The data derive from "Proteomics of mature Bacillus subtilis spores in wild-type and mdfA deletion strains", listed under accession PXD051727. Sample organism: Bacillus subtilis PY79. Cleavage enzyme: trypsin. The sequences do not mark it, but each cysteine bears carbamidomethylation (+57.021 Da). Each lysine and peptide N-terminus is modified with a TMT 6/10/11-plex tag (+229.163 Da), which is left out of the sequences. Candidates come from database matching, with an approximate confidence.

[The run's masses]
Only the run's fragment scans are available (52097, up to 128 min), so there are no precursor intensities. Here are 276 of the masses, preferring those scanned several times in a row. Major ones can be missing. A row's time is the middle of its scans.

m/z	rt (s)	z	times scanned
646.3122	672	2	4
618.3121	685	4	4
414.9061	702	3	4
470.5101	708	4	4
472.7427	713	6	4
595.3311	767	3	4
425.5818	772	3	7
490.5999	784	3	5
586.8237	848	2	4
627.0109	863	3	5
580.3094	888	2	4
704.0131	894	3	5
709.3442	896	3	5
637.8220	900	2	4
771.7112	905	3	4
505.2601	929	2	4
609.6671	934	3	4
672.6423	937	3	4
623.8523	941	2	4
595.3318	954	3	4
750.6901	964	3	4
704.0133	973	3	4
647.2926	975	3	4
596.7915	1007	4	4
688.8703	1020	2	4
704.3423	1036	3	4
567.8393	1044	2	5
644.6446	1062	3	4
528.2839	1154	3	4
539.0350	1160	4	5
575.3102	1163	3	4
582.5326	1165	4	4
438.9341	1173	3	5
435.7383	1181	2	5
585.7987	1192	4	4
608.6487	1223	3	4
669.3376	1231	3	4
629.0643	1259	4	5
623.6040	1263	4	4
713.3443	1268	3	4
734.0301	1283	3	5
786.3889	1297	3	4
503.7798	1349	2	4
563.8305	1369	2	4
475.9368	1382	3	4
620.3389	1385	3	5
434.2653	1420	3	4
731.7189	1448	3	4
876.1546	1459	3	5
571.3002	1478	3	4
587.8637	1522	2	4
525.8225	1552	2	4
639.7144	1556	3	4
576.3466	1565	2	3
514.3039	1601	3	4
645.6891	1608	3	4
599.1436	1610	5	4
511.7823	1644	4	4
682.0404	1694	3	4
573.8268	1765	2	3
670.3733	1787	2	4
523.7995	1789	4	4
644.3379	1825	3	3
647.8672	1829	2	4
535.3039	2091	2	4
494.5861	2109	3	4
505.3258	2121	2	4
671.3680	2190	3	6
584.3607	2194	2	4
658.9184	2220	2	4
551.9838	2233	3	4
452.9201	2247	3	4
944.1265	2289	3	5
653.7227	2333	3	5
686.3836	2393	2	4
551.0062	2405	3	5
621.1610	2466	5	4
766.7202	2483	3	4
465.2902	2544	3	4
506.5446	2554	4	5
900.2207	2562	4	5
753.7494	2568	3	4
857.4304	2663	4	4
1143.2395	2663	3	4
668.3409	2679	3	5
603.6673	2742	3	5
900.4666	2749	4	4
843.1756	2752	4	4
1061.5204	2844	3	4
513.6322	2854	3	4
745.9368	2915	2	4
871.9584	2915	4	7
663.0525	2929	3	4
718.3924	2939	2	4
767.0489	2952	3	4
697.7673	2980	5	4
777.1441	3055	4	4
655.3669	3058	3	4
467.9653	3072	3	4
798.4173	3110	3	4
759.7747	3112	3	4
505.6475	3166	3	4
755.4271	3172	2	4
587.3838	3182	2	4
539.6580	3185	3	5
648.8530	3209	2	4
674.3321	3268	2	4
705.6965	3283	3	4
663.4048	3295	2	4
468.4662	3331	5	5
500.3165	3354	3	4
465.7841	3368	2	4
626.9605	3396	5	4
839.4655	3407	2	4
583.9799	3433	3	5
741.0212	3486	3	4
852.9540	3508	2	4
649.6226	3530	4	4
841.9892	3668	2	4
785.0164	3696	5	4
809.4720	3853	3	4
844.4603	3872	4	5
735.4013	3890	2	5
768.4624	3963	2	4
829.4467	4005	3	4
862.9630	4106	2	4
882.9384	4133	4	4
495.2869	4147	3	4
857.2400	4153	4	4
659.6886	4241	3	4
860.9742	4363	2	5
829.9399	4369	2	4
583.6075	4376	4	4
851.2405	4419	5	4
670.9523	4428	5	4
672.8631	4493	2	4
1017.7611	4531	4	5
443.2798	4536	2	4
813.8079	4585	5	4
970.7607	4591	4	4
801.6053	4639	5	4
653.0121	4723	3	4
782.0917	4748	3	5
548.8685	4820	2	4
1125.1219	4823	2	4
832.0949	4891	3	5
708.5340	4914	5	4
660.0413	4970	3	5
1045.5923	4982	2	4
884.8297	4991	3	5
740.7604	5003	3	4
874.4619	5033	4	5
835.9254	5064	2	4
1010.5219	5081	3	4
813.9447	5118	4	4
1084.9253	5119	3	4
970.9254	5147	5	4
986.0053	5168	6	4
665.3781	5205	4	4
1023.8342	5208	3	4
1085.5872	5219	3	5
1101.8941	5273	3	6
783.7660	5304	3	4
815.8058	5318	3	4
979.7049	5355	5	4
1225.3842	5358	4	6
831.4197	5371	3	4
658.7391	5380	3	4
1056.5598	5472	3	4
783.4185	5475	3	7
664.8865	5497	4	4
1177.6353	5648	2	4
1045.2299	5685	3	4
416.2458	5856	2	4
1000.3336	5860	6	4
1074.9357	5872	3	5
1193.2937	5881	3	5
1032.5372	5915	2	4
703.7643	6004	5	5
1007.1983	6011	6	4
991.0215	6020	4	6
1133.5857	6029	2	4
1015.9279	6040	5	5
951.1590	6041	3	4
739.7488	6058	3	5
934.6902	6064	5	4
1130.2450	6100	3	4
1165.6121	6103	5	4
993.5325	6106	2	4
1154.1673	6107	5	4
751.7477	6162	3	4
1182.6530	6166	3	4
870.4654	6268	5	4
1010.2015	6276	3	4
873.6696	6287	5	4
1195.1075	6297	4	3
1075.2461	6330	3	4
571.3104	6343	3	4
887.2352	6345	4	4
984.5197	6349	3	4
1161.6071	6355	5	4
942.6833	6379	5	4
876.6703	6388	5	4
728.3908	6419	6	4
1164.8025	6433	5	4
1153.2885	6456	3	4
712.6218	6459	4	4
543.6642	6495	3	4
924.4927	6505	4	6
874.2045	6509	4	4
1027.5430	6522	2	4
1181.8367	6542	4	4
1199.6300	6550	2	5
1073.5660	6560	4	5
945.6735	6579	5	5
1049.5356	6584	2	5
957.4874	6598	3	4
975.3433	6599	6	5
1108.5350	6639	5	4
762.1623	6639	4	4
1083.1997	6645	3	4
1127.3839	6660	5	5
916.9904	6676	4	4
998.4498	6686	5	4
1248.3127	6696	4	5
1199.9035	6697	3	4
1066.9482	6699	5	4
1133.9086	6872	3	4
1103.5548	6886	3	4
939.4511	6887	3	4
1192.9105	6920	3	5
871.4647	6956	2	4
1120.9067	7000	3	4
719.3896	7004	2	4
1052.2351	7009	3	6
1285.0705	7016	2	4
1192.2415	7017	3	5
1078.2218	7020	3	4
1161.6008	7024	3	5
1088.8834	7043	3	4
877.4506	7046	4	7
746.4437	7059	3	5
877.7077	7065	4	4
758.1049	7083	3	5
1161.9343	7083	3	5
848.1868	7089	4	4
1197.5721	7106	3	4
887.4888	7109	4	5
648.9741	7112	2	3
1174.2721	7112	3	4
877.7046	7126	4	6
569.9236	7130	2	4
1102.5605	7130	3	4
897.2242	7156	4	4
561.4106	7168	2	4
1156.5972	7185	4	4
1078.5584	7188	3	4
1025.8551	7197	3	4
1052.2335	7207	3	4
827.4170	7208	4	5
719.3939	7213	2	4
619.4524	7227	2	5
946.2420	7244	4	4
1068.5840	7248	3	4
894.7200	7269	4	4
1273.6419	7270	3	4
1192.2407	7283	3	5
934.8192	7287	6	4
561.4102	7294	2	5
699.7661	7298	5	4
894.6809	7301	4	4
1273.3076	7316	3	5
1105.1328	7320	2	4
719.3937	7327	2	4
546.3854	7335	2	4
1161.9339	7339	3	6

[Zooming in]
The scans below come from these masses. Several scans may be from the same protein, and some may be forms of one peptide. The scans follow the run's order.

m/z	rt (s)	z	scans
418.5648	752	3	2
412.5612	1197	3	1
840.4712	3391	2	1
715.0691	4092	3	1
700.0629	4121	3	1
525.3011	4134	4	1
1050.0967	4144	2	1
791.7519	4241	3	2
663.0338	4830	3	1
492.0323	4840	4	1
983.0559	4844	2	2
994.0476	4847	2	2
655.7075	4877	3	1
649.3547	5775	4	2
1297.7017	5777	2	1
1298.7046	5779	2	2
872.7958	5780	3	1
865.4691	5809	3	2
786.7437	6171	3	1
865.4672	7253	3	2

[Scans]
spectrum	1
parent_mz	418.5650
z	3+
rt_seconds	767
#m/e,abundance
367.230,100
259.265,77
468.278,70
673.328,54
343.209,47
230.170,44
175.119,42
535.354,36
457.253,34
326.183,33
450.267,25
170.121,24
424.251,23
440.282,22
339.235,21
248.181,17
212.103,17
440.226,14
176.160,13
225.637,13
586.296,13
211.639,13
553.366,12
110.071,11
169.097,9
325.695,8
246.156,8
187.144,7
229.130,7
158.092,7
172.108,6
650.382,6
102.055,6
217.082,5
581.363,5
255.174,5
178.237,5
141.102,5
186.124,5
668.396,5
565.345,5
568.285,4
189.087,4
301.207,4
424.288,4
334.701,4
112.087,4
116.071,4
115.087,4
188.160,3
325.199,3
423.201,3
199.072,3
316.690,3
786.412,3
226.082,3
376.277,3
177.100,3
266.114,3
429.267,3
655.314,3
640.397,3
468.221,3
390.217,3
Annotation:
y1	175.119
y2	246.156
y3	343.209
y3++	172.108
y4	457.253
y4++	229.130
y5	586.296
y6	673.328
y7	786.412
b1	367.230
b2	468.278
b3	581.363
b4	668.396
b4++	334.701
y1-NH3	158.092
y3-H2O	325.199
y3-NH3	326.183
y4-NH3	440.226
y5-H2O	568.285
y6-H2O	655.314
b2-H2O	450.267
b2-H2O++	225.637
b4-H2O	650.382
b4-H2O++	325.695
b5-H2O++	390.217
a1	339.235
a2	440.282
a3	553.366
a4	640.397
PA-CO internal	141.102
PA internal	169.097
SE-CO internal	189.087
SE-H2O internal	199.072
NP internal	212.103
SE internal	217.082
E immonium	102.055
H immonium	110.071
R-NH3 immonium	112.087
whole tag	230.170
Proposed peptides:
#1 HTLSENPAR (confidence 99%)

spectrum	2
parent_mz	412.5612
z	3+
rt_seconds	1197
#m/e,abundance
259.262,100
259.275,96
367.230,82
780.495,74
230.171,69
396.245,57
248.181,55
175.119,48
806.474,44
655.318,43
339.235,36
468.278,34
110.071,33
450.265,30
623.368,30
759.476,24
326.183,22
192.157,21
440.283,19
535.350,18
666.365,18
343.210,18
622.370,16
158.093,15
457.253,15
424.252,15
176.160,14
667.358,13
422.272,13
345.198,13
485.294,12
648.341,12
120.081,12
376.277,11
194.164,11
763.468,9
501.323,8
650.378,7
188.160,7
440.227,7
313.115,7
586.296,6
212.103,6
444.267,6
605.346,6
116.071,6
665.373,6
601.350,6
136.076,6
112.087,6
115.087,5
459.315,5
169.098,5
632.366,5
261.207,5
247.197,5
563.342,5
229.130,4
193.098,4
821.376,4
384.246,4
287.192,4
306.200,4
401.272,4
Against scan 1, the neutral mass is about 18.01 Da lighter. Shared peaks include scan 1's b1, b2, y1, y3, y4, y4++ and y5. Moved by the same mass: scan 1's b4 to 650.378, y6 to 655.318.
Annotation:
y1	175.119
y3	343.210
y4	457.253
y4++	229.130
y5	586.296
y6	655.318
b1	367.230
b2	468.278
b4	650.378
y1-NH3	158.093
y3-NH3	326.183
y4-NH3	440.227
b2-H2O	450.265
a1	339.235
a2	440.283
S[Dehydrated]EN internal	313.115
H immonium	110.071
R-NH3 immonium	112.087
whole tag	230.171
Proposed peptides:
#1 HTLS[Dehydrated]ENPAR (confidence 90%)

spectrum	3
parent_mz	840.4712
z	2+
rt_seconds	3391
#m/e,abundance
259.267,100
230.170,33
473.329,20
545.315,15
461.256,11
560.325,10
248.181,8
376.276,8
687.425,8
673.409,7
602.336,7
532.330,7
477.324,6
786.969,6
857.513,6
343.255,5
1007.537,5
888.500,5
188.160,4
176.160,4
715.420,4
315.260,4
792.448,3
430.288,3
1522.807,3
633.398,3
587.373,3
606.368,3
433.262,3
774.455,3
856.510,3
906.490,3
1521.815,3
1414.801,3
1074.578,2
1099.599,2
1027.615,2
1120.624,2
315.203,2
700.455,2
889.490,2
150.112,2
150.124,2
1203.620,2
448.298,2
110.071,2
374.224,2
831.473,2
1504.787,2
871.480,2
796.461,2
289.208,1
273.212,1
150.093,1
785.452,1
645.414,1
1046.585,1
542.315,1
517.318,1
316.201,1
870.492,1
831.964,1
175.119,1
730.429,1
Annotation:
y1	376.276
y2	477.324
y3	606.368
y4	792.448
y5	906.490
y6	1007.537
y7	1120.624
b2	374.224
b3	461.256
b4	560.325
b5	673.409
b6	774.455
b7	888.500
b8	1074.578
b9	1203.620
b4-H2O	542.315
b7-H2O	870.492
b7-NH3	871.480
a1	289.208
a3	433.262
a4	532.330
a5	645.414
a8	1046.585
prec-H2O++	831.473
prec-NH3++	831.964
whole tag	230.170
Proposed peptides:
#1 SGSVITNWETK (confidence 99%)

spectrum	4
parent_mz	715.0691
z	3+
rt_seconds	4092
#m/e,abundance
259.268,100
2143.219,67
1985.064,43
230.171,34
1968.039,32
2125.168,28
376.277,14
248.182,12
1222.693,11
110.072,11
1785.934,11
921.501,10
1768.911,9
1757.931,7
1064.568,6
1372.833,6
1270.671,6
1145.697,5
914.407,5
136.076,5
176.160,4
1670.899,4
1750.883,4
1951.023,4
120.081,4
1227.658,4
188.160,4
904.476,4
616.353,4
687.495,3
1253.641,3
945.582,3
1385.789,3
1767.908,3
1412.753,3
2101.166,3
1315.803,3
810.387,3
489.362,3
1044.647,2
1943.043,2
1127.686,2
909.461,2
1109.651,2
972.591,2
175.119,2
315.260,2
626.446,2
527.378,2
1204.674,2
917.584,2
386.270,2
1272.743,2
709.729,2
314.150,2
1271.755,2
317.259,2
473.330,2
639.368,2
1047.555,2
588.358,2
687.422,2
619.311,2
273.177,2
Annotation: no ion series assigned
Proposed peptides: unassigned

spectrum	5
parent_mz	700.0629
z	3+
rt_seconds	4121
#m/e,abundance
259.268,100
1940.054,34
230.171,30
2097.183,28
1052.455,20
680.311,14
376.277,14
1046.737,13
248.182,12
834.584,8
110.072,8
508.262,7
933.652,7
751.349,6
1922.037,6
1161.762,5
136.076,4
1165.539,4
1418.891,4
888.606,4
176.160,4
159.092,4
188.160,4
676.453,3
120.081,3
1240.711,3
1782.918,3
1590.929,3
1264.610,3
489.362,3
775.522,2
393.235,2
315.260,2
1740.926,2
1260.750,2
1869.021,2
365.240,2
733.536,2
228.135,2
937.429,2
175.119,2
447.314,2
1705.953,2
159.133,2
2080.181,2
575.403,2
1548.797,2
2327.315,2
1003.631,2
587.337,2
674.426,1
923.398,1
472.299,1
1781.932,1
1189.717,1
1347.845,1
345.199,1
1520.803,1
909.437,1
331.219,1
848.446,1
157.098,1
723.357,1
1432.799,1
Annotation:
y1	376.277
y2	733.536
y3	834.584
y4	933.652
y5	1046.737
y6	1161.762
y7	1347.845
y7++	674.426
y8	1418.891
y10	1590.929
y11	1705.953
b1	393.235
b2	508.262
b4	680.311
b5	751.349
b6	937.429
b7	1052.455
b8	1165.539
b9	1264.610
a1	365.240
a5	723.357
a6	909.437
Y immonium	136.076
W immonium	159.092
whole tag	230.171
Proposed peptides:
#1 YDGDAWDIVTKK (confidence 99%)

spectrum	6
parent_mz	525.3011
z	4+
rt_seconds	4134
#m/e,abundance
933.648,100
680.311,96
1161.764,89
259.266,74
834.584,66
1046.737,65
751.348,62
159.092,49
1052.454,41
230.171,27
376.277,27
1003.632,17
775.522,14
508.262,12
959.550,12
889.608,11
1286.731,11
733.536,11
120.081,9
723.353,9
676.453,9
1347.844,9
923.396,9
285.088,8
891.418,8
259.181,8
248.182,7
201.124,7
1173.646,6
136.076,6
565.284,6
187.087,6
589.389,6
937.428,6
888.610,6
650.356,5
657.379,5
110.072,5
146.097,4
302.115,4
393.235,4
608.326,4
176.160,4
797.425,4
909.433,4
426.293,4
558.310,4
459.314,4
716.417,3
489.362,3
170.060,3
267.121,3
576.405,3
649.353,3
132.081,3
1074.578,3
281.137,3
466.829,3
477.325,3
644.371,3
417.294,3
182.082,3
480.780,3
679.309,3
Same neutral mass as scan 5, in a different charge state and at about the same time. The peaks in common include scan 5's b7, y1, y2, y3, y4, y5, y6 and y7.
Annotation:
y1	376.277
y2	733.536
y3	834.584
y4	933.648
y5	1046.737
y6	1161.764
y7	1347.844
b1	393.235
b2	508.262
b3	565.284
b4	680.311
b5	751.348
b6	937.428
b7	1052.454
a5	723.353
a6	909.433
VT internal	201.124
WD internal	302.115
TK internal	459.314
Y immonium	136.076
W immonium	159.092
whole tag	230.171
Proposed peptides:
#1 YDGDAWDIVTKK (confidence 99%)

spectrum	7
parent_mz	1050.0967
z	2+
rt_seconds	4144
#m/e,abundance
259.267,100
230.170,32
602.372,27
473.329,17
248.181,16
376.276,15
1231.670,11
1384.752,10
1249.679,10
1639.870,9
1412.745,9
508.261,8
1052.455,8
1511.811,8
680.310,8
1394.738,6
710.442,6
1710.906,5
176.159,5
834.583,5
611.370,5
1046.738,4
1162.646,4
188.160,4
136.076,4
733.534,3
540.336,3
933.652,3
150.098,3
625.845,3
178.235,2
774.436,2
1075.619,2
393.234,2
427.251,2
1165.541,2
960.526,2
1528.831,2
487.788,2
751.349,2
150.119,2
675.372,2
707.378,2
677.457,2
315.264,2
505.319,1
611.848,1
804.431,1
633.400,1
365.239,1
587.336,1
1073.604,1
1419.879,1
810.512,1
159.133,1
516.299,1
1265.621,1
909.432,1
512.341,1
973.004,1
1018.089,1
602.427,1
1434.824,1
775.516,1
Annotation:
y1	376.276
y2	733.534
y3	834.583
y4	933.652
y5	1046.738
b1	393.234
b2	508.261
b4	680.310
b5	751.349
b7	1052.455
b8	1165.541
a1	365.239
Y immonium	136.076
whole tag	230.170
Proposed peptides:
#1 YDGDAWDIVTKK with an M+1 precursor (confidence 99%)

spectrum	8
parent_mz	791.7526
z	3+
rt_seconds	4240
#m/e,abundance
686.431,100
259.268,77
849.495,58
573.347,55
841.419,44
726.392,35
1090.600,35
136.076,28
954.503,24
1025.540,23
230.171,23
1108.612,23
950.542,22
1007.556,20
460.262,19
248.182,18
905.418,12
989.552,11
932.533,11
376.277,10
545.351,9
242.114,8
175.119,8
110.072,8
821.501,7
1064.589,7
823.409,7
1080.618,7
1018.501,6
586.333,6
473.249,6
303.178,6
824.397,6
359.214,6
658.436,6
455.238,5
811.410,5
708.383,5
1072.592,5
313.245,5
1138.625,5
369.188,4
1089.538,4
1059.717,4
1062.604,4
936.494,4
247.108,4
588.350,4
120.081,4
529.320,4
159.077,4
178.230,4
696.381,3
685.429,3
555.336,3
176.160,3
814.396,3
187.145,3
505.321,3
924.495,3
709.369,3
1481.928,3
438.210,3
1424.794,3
Annotation:
y1	175.119
y3	303.178
b1	359.214
b2	460.262
b3	573.347
b4	686.431
b5	849.495
b6	950.542
b7	1007.556
b8	1108.612
y5-CH4SO	473.249
y6-CH4SO	586.333
b3-H2O	555.336
b6-H2O	932.533
b7-H2O	989.552
b8-H2O	1090.600
a3	545.351
a4	658.436
a5	821.501
a8	1080.618
TG internal	159.077
Y immonium	136.076
whole tag	230.171
Proposed peptides:
#1 ETILYTGTIALNGM[Oxidation]LSM[Oxidation]GAR (confidence 99%)

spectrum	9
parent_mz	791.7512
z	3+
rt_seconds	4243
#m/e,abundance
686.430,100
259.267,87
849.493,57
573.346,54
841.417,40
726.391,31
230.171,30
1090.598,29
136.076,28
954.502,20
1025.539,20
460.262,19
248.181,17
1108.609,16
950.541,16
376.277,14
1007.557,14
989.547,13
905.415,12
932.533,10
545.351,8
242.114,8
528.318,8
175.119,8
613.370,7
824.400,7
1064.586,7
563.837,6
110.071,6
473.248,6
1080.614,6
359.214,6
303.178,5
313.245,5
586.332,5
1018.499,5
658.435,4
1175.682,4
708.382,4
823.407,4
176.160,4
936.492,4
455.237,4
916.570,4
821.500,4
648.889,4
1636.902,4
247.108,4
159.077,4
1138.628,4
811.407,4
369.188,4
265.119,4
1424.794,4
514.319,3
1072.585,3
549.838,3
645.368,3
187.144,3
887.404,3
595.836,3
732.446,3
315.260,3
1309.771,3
The same precursor as scan 8 and at about the same time. Recurring here: that scan's b3, b4, b5, b6, b7, b8, y1 and y3.
Annotation:
y1	175.119
y3	303.178
b1	359.214
b2	460.262
b3	573.346
b4	686.430
b5	849.493
b6	950.541
b7	1007.557
b8	1108.609
y5-CH4SO	473.248
y6-CH4SO	586.332
b6-H2O	932.533
b7-H2O	989.547
b8-H2O	1090.598
a3	545.351
a4	658.435
a5	821.500
a8	1080.614
TG internal	159.077
YT-H2O internal	247.108
YT internal	265.119
Y immonium	136.076
whole tag	230.171
Proposed peptides:
#1 ETILYTGTIALNGM[Oxidation]LSM[Oxidation]GAR (confidence 99%)

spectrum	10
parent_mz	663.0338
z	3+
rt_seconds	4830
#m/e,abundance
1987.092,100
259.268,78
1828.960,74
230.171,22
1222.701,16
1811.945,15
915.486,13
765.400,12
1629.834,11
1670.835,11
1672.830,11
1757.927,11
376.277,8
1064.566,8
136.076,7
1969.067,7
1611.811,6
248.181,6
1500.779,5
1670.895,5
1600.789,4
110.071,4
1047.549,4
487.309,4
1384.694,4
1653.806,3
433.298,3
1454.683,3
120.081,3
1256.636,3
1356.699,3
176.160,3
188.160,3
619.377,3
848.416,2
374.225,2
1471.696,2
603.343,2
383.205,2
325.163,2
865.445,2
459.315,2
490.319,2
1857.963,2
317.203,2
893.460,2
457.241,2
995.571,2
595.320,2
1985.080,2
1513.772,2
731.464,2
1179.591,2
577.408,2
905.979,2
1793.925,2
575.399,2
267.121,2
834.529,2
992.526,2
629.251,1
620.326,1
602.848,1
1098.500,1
Annotation:
y1	376.277
y2	490.319
y4	731.464
y6	995.571
y8	1222.701
y10	1500.779
y12	1670.895
b1	317.203
b2	374.225
b3	487.309
b5	765.400
b6	893.460
b7	992.526
b9	1256.636
b10	1384.694
b12	1611.811
y8-H2O++	602.848
y8-NH3++	603.343
a3	459.315
a10	1356.699
prec	1987.092
Y immonium	136.076
whole tag	230.171
Proposed peptides:
#1 SGLYDQVIEQLNK, carrying a sodium ion in place of a proton (+21.982 Da) at an undetermined site (confidence 90%)

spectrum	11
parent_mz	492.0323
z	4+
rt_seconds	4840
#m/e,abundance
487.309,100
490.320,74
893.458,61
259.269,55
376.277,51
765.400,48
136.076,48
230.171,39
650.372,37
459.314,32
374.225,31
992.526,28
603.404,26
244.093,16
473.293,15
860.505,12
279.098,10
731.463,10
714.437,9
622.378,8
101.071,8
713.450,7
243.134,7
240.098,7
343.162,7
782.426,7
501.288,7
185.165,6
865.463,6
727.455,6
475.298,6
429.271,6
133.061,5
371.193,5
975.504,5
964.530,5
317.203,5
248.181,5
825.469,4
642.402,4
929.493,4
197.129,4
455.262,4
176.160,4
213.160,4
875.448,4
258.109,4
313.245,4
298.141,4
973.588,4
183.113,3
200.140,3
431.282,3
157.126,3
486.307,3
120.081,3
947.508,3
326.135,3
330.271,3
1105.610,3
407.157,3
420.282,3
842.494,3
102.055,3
Compared with scan 10, the neutral mass is about 21.98 Da lighter. Recurring here: scan 10's b2, b3, b5, b6, b7, y1, y2 and y4. Moved by the same mass: scan 10's y6 to 973.588.
Annotation:
y1	376.277
y2	490.320
y3	603.404
y4	731.463
y5	860.505
y6	973.588
b1	317.203
b2	374.225
b3	487.309
b4	650.372
b5	765.400
b6	893.458
b7	992.526
b8	1105.610
y2-NH3	473.293
y4-H2O	713.450
y4-NH3	714.437
y5-H2O	842.494
b6-H2O	875.448
b7-NH3	975.504
a3	459.314
a4	622.378
a6	865.463
a7	964.530
VI-CO internal	185.165
VI internal	213.160
EQ-H2O internal	240.098
IE internal	243.134
DQ internal	244.093
EQ internal	258.109
YD internal	279.098
DQV internal	343.162
IEQ internal	371.193
YDQ internal	407.157
Q immonium	101.071
E immonium	102.055
Y immonium	136.076
whole tag	230.171
Proposed peptides:
#1 SGLYDQVIEQLNK (confidence 99%)

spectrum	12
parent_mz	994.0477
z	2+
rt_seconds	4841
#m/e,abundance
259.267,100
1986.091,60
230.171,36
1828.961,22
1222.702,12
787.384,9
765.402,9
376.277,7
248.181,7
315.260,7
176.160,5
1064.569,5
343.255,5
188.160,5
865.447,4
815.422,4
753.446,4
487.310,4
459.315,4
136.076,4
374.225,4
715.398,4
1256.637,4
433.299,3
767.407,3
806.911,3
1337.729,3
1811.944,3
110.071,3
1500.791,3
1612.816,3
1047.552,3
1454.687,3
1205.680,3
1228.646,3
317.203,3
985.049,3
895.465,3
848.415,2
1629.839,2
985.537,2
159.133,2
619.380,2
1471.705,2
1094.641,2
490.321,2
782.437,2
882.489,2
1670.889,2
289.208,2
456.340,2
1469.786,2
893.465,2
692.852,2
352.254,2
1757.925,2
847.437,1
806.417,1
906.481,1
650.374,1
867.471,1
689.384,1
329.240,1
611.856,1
The same neutral mass as scan 10, in a different charge state and at about the same time. Shared peaks include that scan's b5, b6, b9, y1, y2, y8, y10 and y12.
Annotation:
y1	376.277
y2	490.321
y5	882.489
y7	1094.641
y8	1222.702
y8++	611.856
y9	1337.729
y10	1500.791
y12	1670.889
b1	317.203
b2	374.225
b3	487.310
b4	650.374
b5	765.402
b6	893.465
b9	1256.637
y8-NH3	1205.680
a1	289.208
a3	459.315
a9	1228.646
prec-H2O++	985.049
prec-NH3++	985.537
Y immonium	136.076
whole tag	230.171
Proposed peptides:
#1 SGLYDQVIEQLNK with a sodium ion in place of a proton (+21.982 Da); the site is not settled (confidence 90%)

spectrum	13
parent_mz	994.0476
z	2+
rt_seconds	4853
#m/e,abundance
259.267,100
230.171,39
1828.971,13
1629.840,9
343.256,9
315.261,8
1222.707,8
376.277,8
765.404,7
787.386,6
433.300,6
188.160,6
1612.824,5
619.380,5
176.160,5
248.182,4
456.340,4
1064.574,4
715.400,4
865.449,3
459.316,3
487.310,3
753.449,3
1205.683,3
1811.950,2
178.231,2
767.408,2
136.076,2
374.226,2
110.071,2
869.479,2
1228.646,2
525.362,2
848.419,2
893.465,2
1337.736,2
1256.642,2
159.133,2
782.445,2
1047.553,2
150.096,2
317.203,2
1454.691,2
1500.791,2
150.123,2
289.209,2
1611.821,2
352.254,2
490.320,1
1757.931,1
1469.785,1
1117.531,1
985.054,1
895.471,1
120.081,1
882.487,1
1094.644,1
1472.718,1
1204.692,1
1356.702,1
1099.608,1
The same precursor as scan 12 and at about the same time. Shared peaks include that scan's b9, y1, y2, y5, y7, y8, y9 and y10.
Annotation:
y1	376.277
y2	490.320
y5	882.487
y7	1094.644
y8	1222.707
y9	1337.736
y10	1500.791
b1	317.203
b2	374.226
b3	487.310
b5	765.404
b6	893.465
b9	1256.642
b12	1611.821
y8-H2O	1204.692
y8-NH3	1205.683
a1	289.209
a3	459.316
a9	1228.646
prec-H2O++	985.054
Y immonium	136.076
whole tag	230.171
Proposed peptides:
#1 SGLYDQVIEQLNK with a sodium ion in place of a proton (+21.982 Da); the site is not settled (confidence 90%)

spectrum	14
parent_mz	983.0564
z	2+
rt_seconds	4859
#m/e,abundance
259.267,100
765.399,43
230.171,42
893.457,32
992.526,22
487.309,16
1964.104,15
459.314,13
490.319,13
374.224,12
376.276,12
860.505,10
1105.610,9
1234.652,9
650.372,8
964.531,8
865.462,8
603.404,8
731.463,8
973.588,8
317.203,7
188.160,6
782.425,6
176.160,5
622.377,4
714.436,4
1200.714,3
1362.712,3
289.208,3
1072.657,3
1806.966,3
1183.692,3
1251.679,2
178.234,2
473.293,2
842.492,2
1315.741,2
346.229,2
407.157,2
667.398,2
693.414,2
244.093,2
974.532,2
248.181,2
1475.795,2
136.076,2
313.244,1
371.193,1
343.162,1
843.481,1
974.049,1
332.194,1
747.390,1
Same neutral mass as scan 11, at another charge and at about the same time. Recurring here: scan 11's b7, b8, y1, y2, y3, y4, y5 and y6.
Annotation:
y1	376.276
y2	490.319
y3	603.404
y4	731.463
y5	860.505
y6	973.588
y7	1072.657
y8	1200.714
y9	1315.741
b1	317.203
b2	374.224
b3	487.309
b4	650.372
b5	765.399
b6	893.457
b7	992.526
b8	1105.610
b9	1234.652
b10	1362.712
b11	1475.795
y2-NH3	473.293
y4-NH3	714.436
y5-H2O	842.492
y5-NH3	843.481
y8-NH3	1183.692
b5-H2O	747.390
a1	289.208
a2	346.229
a3	459.314
a4	622.377
a6	865.462
a7	964.531
prec-H2O++	974.049
DQ internal	244.093
DQV internal	343.162
IEQ internal	371.193
YDQ internal	407.157
Y immonium	136.076
whole tag	230.171
Proposed peptides:
#1 SGLYDQVIEQLNK (confidence 99%)

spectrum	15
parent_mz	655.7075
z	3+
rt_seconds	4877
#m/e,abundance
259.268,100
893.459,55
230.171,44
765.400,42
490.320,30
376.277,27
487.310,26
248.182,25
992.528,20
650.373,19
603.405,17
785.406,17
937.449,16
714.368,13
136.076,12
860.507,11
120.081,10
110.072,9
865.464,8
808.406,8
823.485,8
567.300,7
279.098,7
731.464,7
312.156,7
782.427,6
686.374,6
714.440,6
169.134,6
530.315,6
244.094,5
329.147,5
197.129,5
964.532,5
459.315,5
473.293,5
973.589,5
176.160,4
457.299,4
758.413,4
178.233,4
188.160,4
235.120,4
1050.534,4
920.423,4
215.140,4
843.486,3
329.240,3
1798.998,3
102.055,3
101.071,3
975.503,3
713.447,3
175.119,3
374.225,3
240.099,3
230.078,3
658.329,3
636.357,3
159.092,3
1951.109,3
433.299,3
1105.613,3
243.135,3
The same neutral mass as scan 11, at another charge. Shared peaks include scan 11's b7, b8, y1, y2, y3, y4, y5 and y6.
Annotation:
y1	376.277
y2	490.320
y3	603.405
y4	731.464
y5	860.507
y6	973.589
b2	374.225
b3	487.310
b4	650.373
b5	765.400
b6	893.459
b7	992.528
b8	1105.613
y2-NH3	473.293
y4-NH3	714.440
y5-NH3	843.486
b7-NH3	975.503
a3	459.315
a6	865.464
a7	964.532
IE-CO internal	215.140
IE internal	243.135
DQ internal	244.094
YD internal	279.098
Q immonium	101.071
E immonium	102.055
Y immonium	136.076
whole tag	230.171
Proposed peptides:
#1 SGLYDQVIEQLNK (confidence 99%)

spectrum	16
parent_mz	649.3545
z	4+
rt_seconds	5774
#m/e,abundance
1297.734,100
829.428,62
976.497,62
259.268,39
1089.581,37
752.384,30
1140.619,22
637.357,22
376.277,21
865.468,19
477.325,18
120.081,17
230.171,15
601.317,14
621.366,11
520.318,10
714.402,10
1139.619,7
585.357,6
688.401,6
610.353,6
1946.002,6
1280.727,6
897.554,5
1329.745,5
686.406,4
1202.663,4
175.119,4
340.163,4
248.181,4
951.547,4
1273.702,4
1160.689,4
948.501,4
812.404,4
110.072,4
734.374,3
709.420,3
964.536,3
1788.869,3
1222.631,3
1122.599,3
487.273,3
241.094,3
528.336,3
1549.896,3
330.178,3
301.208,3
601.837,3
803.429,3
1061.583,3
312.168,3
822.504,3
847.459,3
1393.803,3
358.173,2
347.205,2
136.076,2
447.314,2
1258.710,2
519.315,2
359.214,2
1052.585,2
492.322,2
Annotation:
y1	376.277
y2	477.325
y3	637.357
y4	752.384
y5	865.468
y6	964.536
y10	1222.631
b1	359.214
b2	487.273
b3	601.317
b4	714.402
b5	829.428
b6	976.497
b7	1089.581
b8	1202.663
b9	1273.702
y4-H2O	734.374
y5-H2O	847.459
b5-NH3	812.404
a4	686.406
a6	948.501
a7	1061.583
F immonium	120.081
whole tag	230.171
Proposed peptides:
#1 EQNIDFLLAVGGGSVIDCTK (confidence 99%)

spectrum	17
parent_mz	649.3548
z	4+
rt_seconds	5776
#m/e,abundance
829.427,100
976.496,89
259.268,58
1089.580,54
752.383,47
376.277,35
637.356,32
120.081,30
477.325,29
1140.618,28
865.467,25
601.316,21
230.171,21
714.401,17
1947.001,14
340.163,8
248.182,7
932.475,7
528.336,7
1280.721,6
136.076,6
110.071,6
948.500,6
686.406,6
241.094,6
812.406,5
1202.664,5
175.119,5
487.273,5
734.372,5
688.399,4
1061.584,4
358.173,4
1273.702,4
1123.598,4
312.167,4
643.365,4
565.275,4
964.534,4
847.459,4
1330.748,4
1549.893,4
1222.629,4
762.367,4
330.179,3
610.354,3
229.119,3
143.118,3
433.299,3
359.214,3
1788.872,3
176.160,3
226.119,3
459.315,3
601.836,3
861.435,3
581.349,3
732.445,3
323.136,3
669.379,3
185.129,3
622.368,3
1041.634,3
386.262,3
Same precursor as scan 16 and at about the same time. Recurring here: scan 16's b9, y1, y2, y3, y4, y5, y6 and y10.
Annotation:
y1	376.277
y2	477.325
y3	637.356
y4	752.383
y5	865.467
y6	964.534
y10	1222.629
b1	359.214
b2	487.273
b3	601.316
b4	714.401
b5	829.427
b6	976.496
b7	1089.580
b8	1202.664
b9	1273.702
y2-H2O	459.315
y4-H2O	734.372
y5-H2O	847.459
b5-NH3	812.406
a4	686.406
a6	948.500
a7	1061.584
LA internal	185.129
ID internal	229.119
F immonium	120.081
whole tag	230.171
Proposed peptides:
#1 EQNIDFLLAVGGGSVIDCTK (confidence 99%)

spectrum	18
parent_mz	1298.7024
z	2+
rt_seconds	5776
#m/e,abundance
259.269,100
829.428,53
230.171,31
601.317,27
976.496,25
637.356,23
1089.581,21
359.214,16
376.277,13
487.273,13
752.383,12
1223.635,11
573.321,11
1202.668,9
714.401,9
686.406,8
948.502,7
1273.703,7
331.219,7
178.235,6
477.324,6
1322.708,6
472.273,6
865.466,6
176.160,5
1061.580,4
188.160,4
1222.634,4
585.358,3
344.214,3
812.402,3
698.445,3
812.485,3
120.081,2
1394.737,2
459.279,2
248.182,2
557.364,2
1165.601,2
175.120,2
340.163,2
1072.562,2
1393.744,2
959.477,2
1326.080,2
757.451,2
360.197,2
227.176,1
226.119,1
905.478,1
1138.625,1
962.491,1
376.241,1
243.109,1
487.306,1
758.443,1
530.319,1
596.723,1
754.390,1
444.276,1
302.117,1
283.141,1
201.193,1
Annotation:
y1	376.277
y2	477.324
y3	637.356
y4	752.383
y5	865.466
y10	1222.634
b1	359.214
b2	487.273
b3	601.317
b4	714.401
b5	829.428
b6	976.496
b7	1089.581
b8	1202.668
b9	1273.703
b5-NH3	812.402
b6-NH3	959.477
b7-NH3	1072.562
a1	331.219
a2	459.279
a3	573.321
a4	686.406
a6	948.502
a7	1061.580
LL internal	227.176
QN internal	243.109
F immonium	120.081
whole tag	230.171
y10 13C	1223.635
Proposed peptides:
#1 EQNIDFLLAVGGGSVIDCTK with an M+2 precursor (confidence 99%)

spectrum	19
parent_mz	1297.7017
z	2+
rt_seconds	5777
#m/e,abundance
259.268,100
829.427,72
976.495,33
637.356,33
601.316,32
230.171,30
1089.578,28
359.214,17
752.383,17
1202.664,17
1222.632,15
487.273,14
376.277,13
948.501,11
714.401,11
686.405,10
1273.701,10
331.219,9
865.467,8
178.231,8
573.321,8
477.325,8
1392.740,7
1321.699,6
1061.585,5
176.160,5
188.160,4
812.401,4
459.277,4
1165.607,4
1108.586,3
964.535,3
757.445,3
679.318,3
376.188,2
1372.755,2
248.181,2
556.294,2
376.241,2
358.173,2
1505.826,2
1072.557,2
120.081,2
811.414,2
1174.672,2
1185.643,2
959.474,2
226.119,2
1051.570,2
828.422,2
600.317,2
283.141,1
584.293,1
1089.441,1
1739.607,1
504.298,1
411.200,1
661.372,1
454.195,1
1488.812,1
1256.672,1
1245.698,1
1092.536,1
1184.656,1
Same neutral mass as scan 16, in a different charge state and at about the same time. The peaks in common include that scan's b9, y1, y2, y3, y4, y5, y6 and y10.
Annotation:
y1	376.277
y2	477.325
y3	637.356
y4	752.383
y5	865.467
y6	964.535
y7	1051.570
y8	1108.586
y9	1165.607
y10	1222.632
y11	1321.699
y12	1392.740
y13	1505.826
b1	359.214
b2	487.273
b3	601.316
b4	714.401
b5	829.427
b6	976.495
b7	1089.578
b8	1202.664
b9	1273.701
b3-NH3	584.293
b5-H2O	811.414
b5-NH3	812.401
b6-NH3	959.474
b7-NH3	1072.557
b8-H2O	1184.656
b8-NH3	1185.643
b9-NH3	1256.672
a1	331.219
a2	459.277
a3	573.321
a4	686.405
a6	948.501
a7	1061.585
a8	1174.672
IDF internal	376.188
F immonium	120.081
whole tag	230.171
Proposed peptides:
#1 EQNIDFLLAVGGGSVIDCTK (confidence 99%)

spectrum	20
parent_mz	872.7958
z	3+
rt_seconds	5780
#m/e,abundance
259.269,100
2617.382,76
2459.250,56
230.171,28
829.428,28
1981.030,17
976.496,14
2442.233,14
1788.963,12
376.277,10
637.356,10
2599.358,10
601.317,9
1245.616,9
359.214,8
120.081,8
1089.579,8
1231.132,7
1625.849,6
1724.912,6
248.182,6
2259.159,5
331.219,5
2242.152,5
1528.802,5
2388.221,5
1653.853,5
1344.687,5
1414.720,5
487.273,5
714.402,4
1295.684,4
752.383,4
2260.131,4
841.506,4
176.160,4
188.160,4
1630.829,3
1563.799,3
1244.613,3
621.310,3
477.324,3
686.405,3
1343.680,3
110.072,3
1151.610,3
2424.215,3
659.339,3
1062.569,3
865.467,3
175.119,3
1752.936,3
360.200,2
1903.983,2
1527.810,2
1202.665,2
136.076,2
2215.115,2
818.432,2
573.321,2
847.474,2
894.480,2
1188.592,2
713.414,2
Annotation: no ion series assigned
Proposed peptides: unknown

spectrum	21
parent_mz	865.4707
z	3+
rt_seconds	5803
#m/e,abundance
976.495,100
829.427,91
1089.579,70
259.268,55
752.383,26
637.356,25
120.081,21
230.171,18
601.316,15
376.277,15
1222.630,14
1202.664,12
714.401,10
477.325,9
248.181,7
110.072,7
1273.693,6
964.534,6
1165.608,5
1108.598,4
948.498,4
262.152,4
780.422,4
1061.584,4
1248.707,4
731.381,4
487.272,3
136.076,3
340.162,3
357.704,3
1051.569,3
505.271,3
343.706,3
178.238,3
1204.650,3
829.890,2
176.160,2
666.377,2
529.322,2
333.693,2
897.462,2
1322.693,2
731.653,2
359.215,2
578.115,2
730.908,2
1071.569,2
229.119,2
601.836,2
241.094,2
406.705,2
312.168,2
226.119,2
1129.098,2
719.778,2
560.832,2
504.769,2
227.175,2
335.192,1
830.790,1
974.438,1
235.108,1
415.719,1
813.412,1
Same neutral mass as scan 17, in a different charge state and at about the same time. Shared peaks include scan 17's b8, b9, y1, y2, y3, y4, y6 and y10.
Annotation:
y1	376.277
y2	477.325
y3	637.356
y4	752.383
y6	964.534
y7	1051.569
y8	1108.598
y9	1165.608
y10	1222.630
b1	359.215
b2	487.272
b3	601.316
b4	714.401
b5	829.427
b6	976.495
b7	1089.579
b8	1202.664
b9	1273.693
b7-H2O	1071.569
a6	948.498
a7	1061.584
LL internal	227.175
ID internal	229.119
F immonium	120.081
whole tag	230.171
Proposed peptides:
#1 EQNIDFLLAVGGGSVIDCTK (confidence 99%)

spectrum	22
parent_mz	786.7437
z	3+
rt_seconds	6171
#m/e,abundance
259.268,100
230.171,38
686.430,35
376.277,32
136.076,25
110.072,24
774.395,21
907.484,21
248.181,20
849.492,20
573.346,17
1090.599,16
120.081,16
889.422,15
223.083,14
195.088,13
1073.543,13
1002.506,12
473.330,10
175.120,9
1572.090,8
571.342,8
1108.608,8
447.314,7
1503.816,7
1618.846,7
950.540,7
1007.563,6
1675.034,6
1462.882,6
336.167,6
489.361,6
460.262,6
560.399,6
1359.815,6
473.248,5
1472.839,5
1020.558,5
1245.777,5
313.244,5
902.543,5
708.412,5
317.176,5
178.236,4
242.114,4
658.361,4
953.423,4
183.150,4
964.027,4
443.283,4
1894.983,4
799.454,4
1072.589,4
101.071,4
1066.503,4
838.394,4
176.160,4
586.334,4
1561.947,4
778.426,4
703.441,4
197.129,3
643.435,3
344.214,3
Relative to scan 9, the neutral mass is about 15.02 Da lighter. Shared peaks include scan 9's b2, b3, b4, b5, b6, b7, b8 and y1.
Annotation:
y1	175.120
y8	838.394
y9	953.423
y10	1066.503
b2	460.262
b3	573.346
b4	686.430
b5	849.492
b6	950.540
b7	1007.563
b8	1108.608
y8-CH4SO	774.395
y9-CH4SO	889.422
y10-CH4SO	1002.506
y11-CH4SO	1073.543
b8-H2O	1090.599
b12-NH3	1503.816
Y immonium	136.076
whole tag	230.171
Proposed peptides:
#1 ETILYTGTIALN[Deamidated]GM[Oxidation]LSMGAR (confidence 60%)
#2 ETILYTGTIALN[Deamidated]GMLSM[Oxidation]GAR (confidence 35%)
The fragments leave the site open.

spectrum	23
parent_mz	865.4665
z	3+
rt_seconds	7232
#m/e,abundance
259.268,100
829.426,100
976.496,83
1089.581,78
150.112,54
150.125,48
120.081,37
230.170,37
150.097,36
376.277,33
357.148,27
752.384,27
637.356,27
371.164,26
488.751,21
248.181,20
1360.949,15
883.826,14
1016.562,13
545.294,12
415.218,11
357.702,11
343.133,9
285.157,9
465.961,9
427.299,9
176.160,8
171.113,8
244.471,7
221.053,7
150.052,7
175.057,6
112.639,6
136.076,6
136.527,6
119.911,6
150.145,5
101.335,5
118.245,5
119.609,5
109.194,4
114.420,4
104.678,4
Same neutral mass as scan 19, in a different charge state, but 24 min later. Shared peaks include that scan's b5, b6, b7, y1, y3 and y4.
Annotation:
y1	376.277
y3	637.356
y4	752.384
b5	829.426
b6	976.496
b7	1089.581
AVGG internal	285.157
SVID internal	415.218
F immonium	120.081
whole tag	230.170
Proposed peptides:
#1 EQNIDFLLAVGGGSVIDCTK (confidence 90%)

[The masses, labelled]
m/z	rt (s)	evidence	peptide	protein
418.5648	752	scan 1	HTLSENPAR	yugJ
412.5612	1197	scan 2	HTLS[Dehydrated]ENPAR	yugJ
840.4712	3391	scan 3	SGSVITNWETK	yugJ
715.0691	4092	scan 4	unlabelled	-
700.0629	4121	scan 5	YDGDAWDIVTKK	yugJ
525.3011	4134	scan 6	YDGDAWDIVTKK	yugJ
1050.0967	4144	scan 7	YDGDAWDIVTKK with an M+1 precursor	yugJ
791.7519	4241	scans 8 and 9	ETILYTGTIALNGM[Oxidation]LSM[Oxidation]GAR	yugJ
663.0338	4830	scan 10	SGLYDQVIEQLNK with a sodium ion in place of a proton (+21.982 Da); the site is not settled	yugJ
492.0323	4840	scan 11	SGLYDQVIEQLNK	yugJ
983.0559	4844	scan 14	SGLYDQVIEQLNK	yugJ
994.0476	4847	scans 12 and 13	SGLYDQVIEQLNK with a sodium ion in place of a proton (+21.982 Da) (unlocalised)	yugJ
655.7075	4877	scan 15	SGLYDQVIEQLNK	yugJ
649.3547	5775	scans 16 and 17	EQNIDFLLAVGGGSVIDCTK	yugJ
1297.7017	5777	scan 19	EQNIDFLLAVGGGSVIDCTK	yugJ
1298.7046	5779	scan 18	EQNIDFLLAVGGGSVIDCTK with an M+2 precursor	yugJ
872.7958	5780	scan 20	unlabelled	-
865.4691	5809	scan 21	EQNIDFLLAVGGGSVIDCTK	yugJ
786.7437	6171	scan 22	ETILYTGTIALN[Deamidated]GM[Oxidation]LSMGAR (site uncertain)	yugJ
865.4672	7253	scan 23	EQNIDFLLAVGGGSVIDCTK	yugJ

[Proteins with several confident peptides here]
- Scans 1, 2, 3, 5, 6, 7, 8, 9, 10, 11, 12, 13, 14, 15, 16, 17, 18, 19, 21, 22 and 23: 6 peptides of Probable NADH-dependent butanol dehydrogenase 1 (yugJ, O05239). These scans cover residues 45-57, 86-105, 113-124, 148-158, 242-261 and 295-303 of its 387 residues.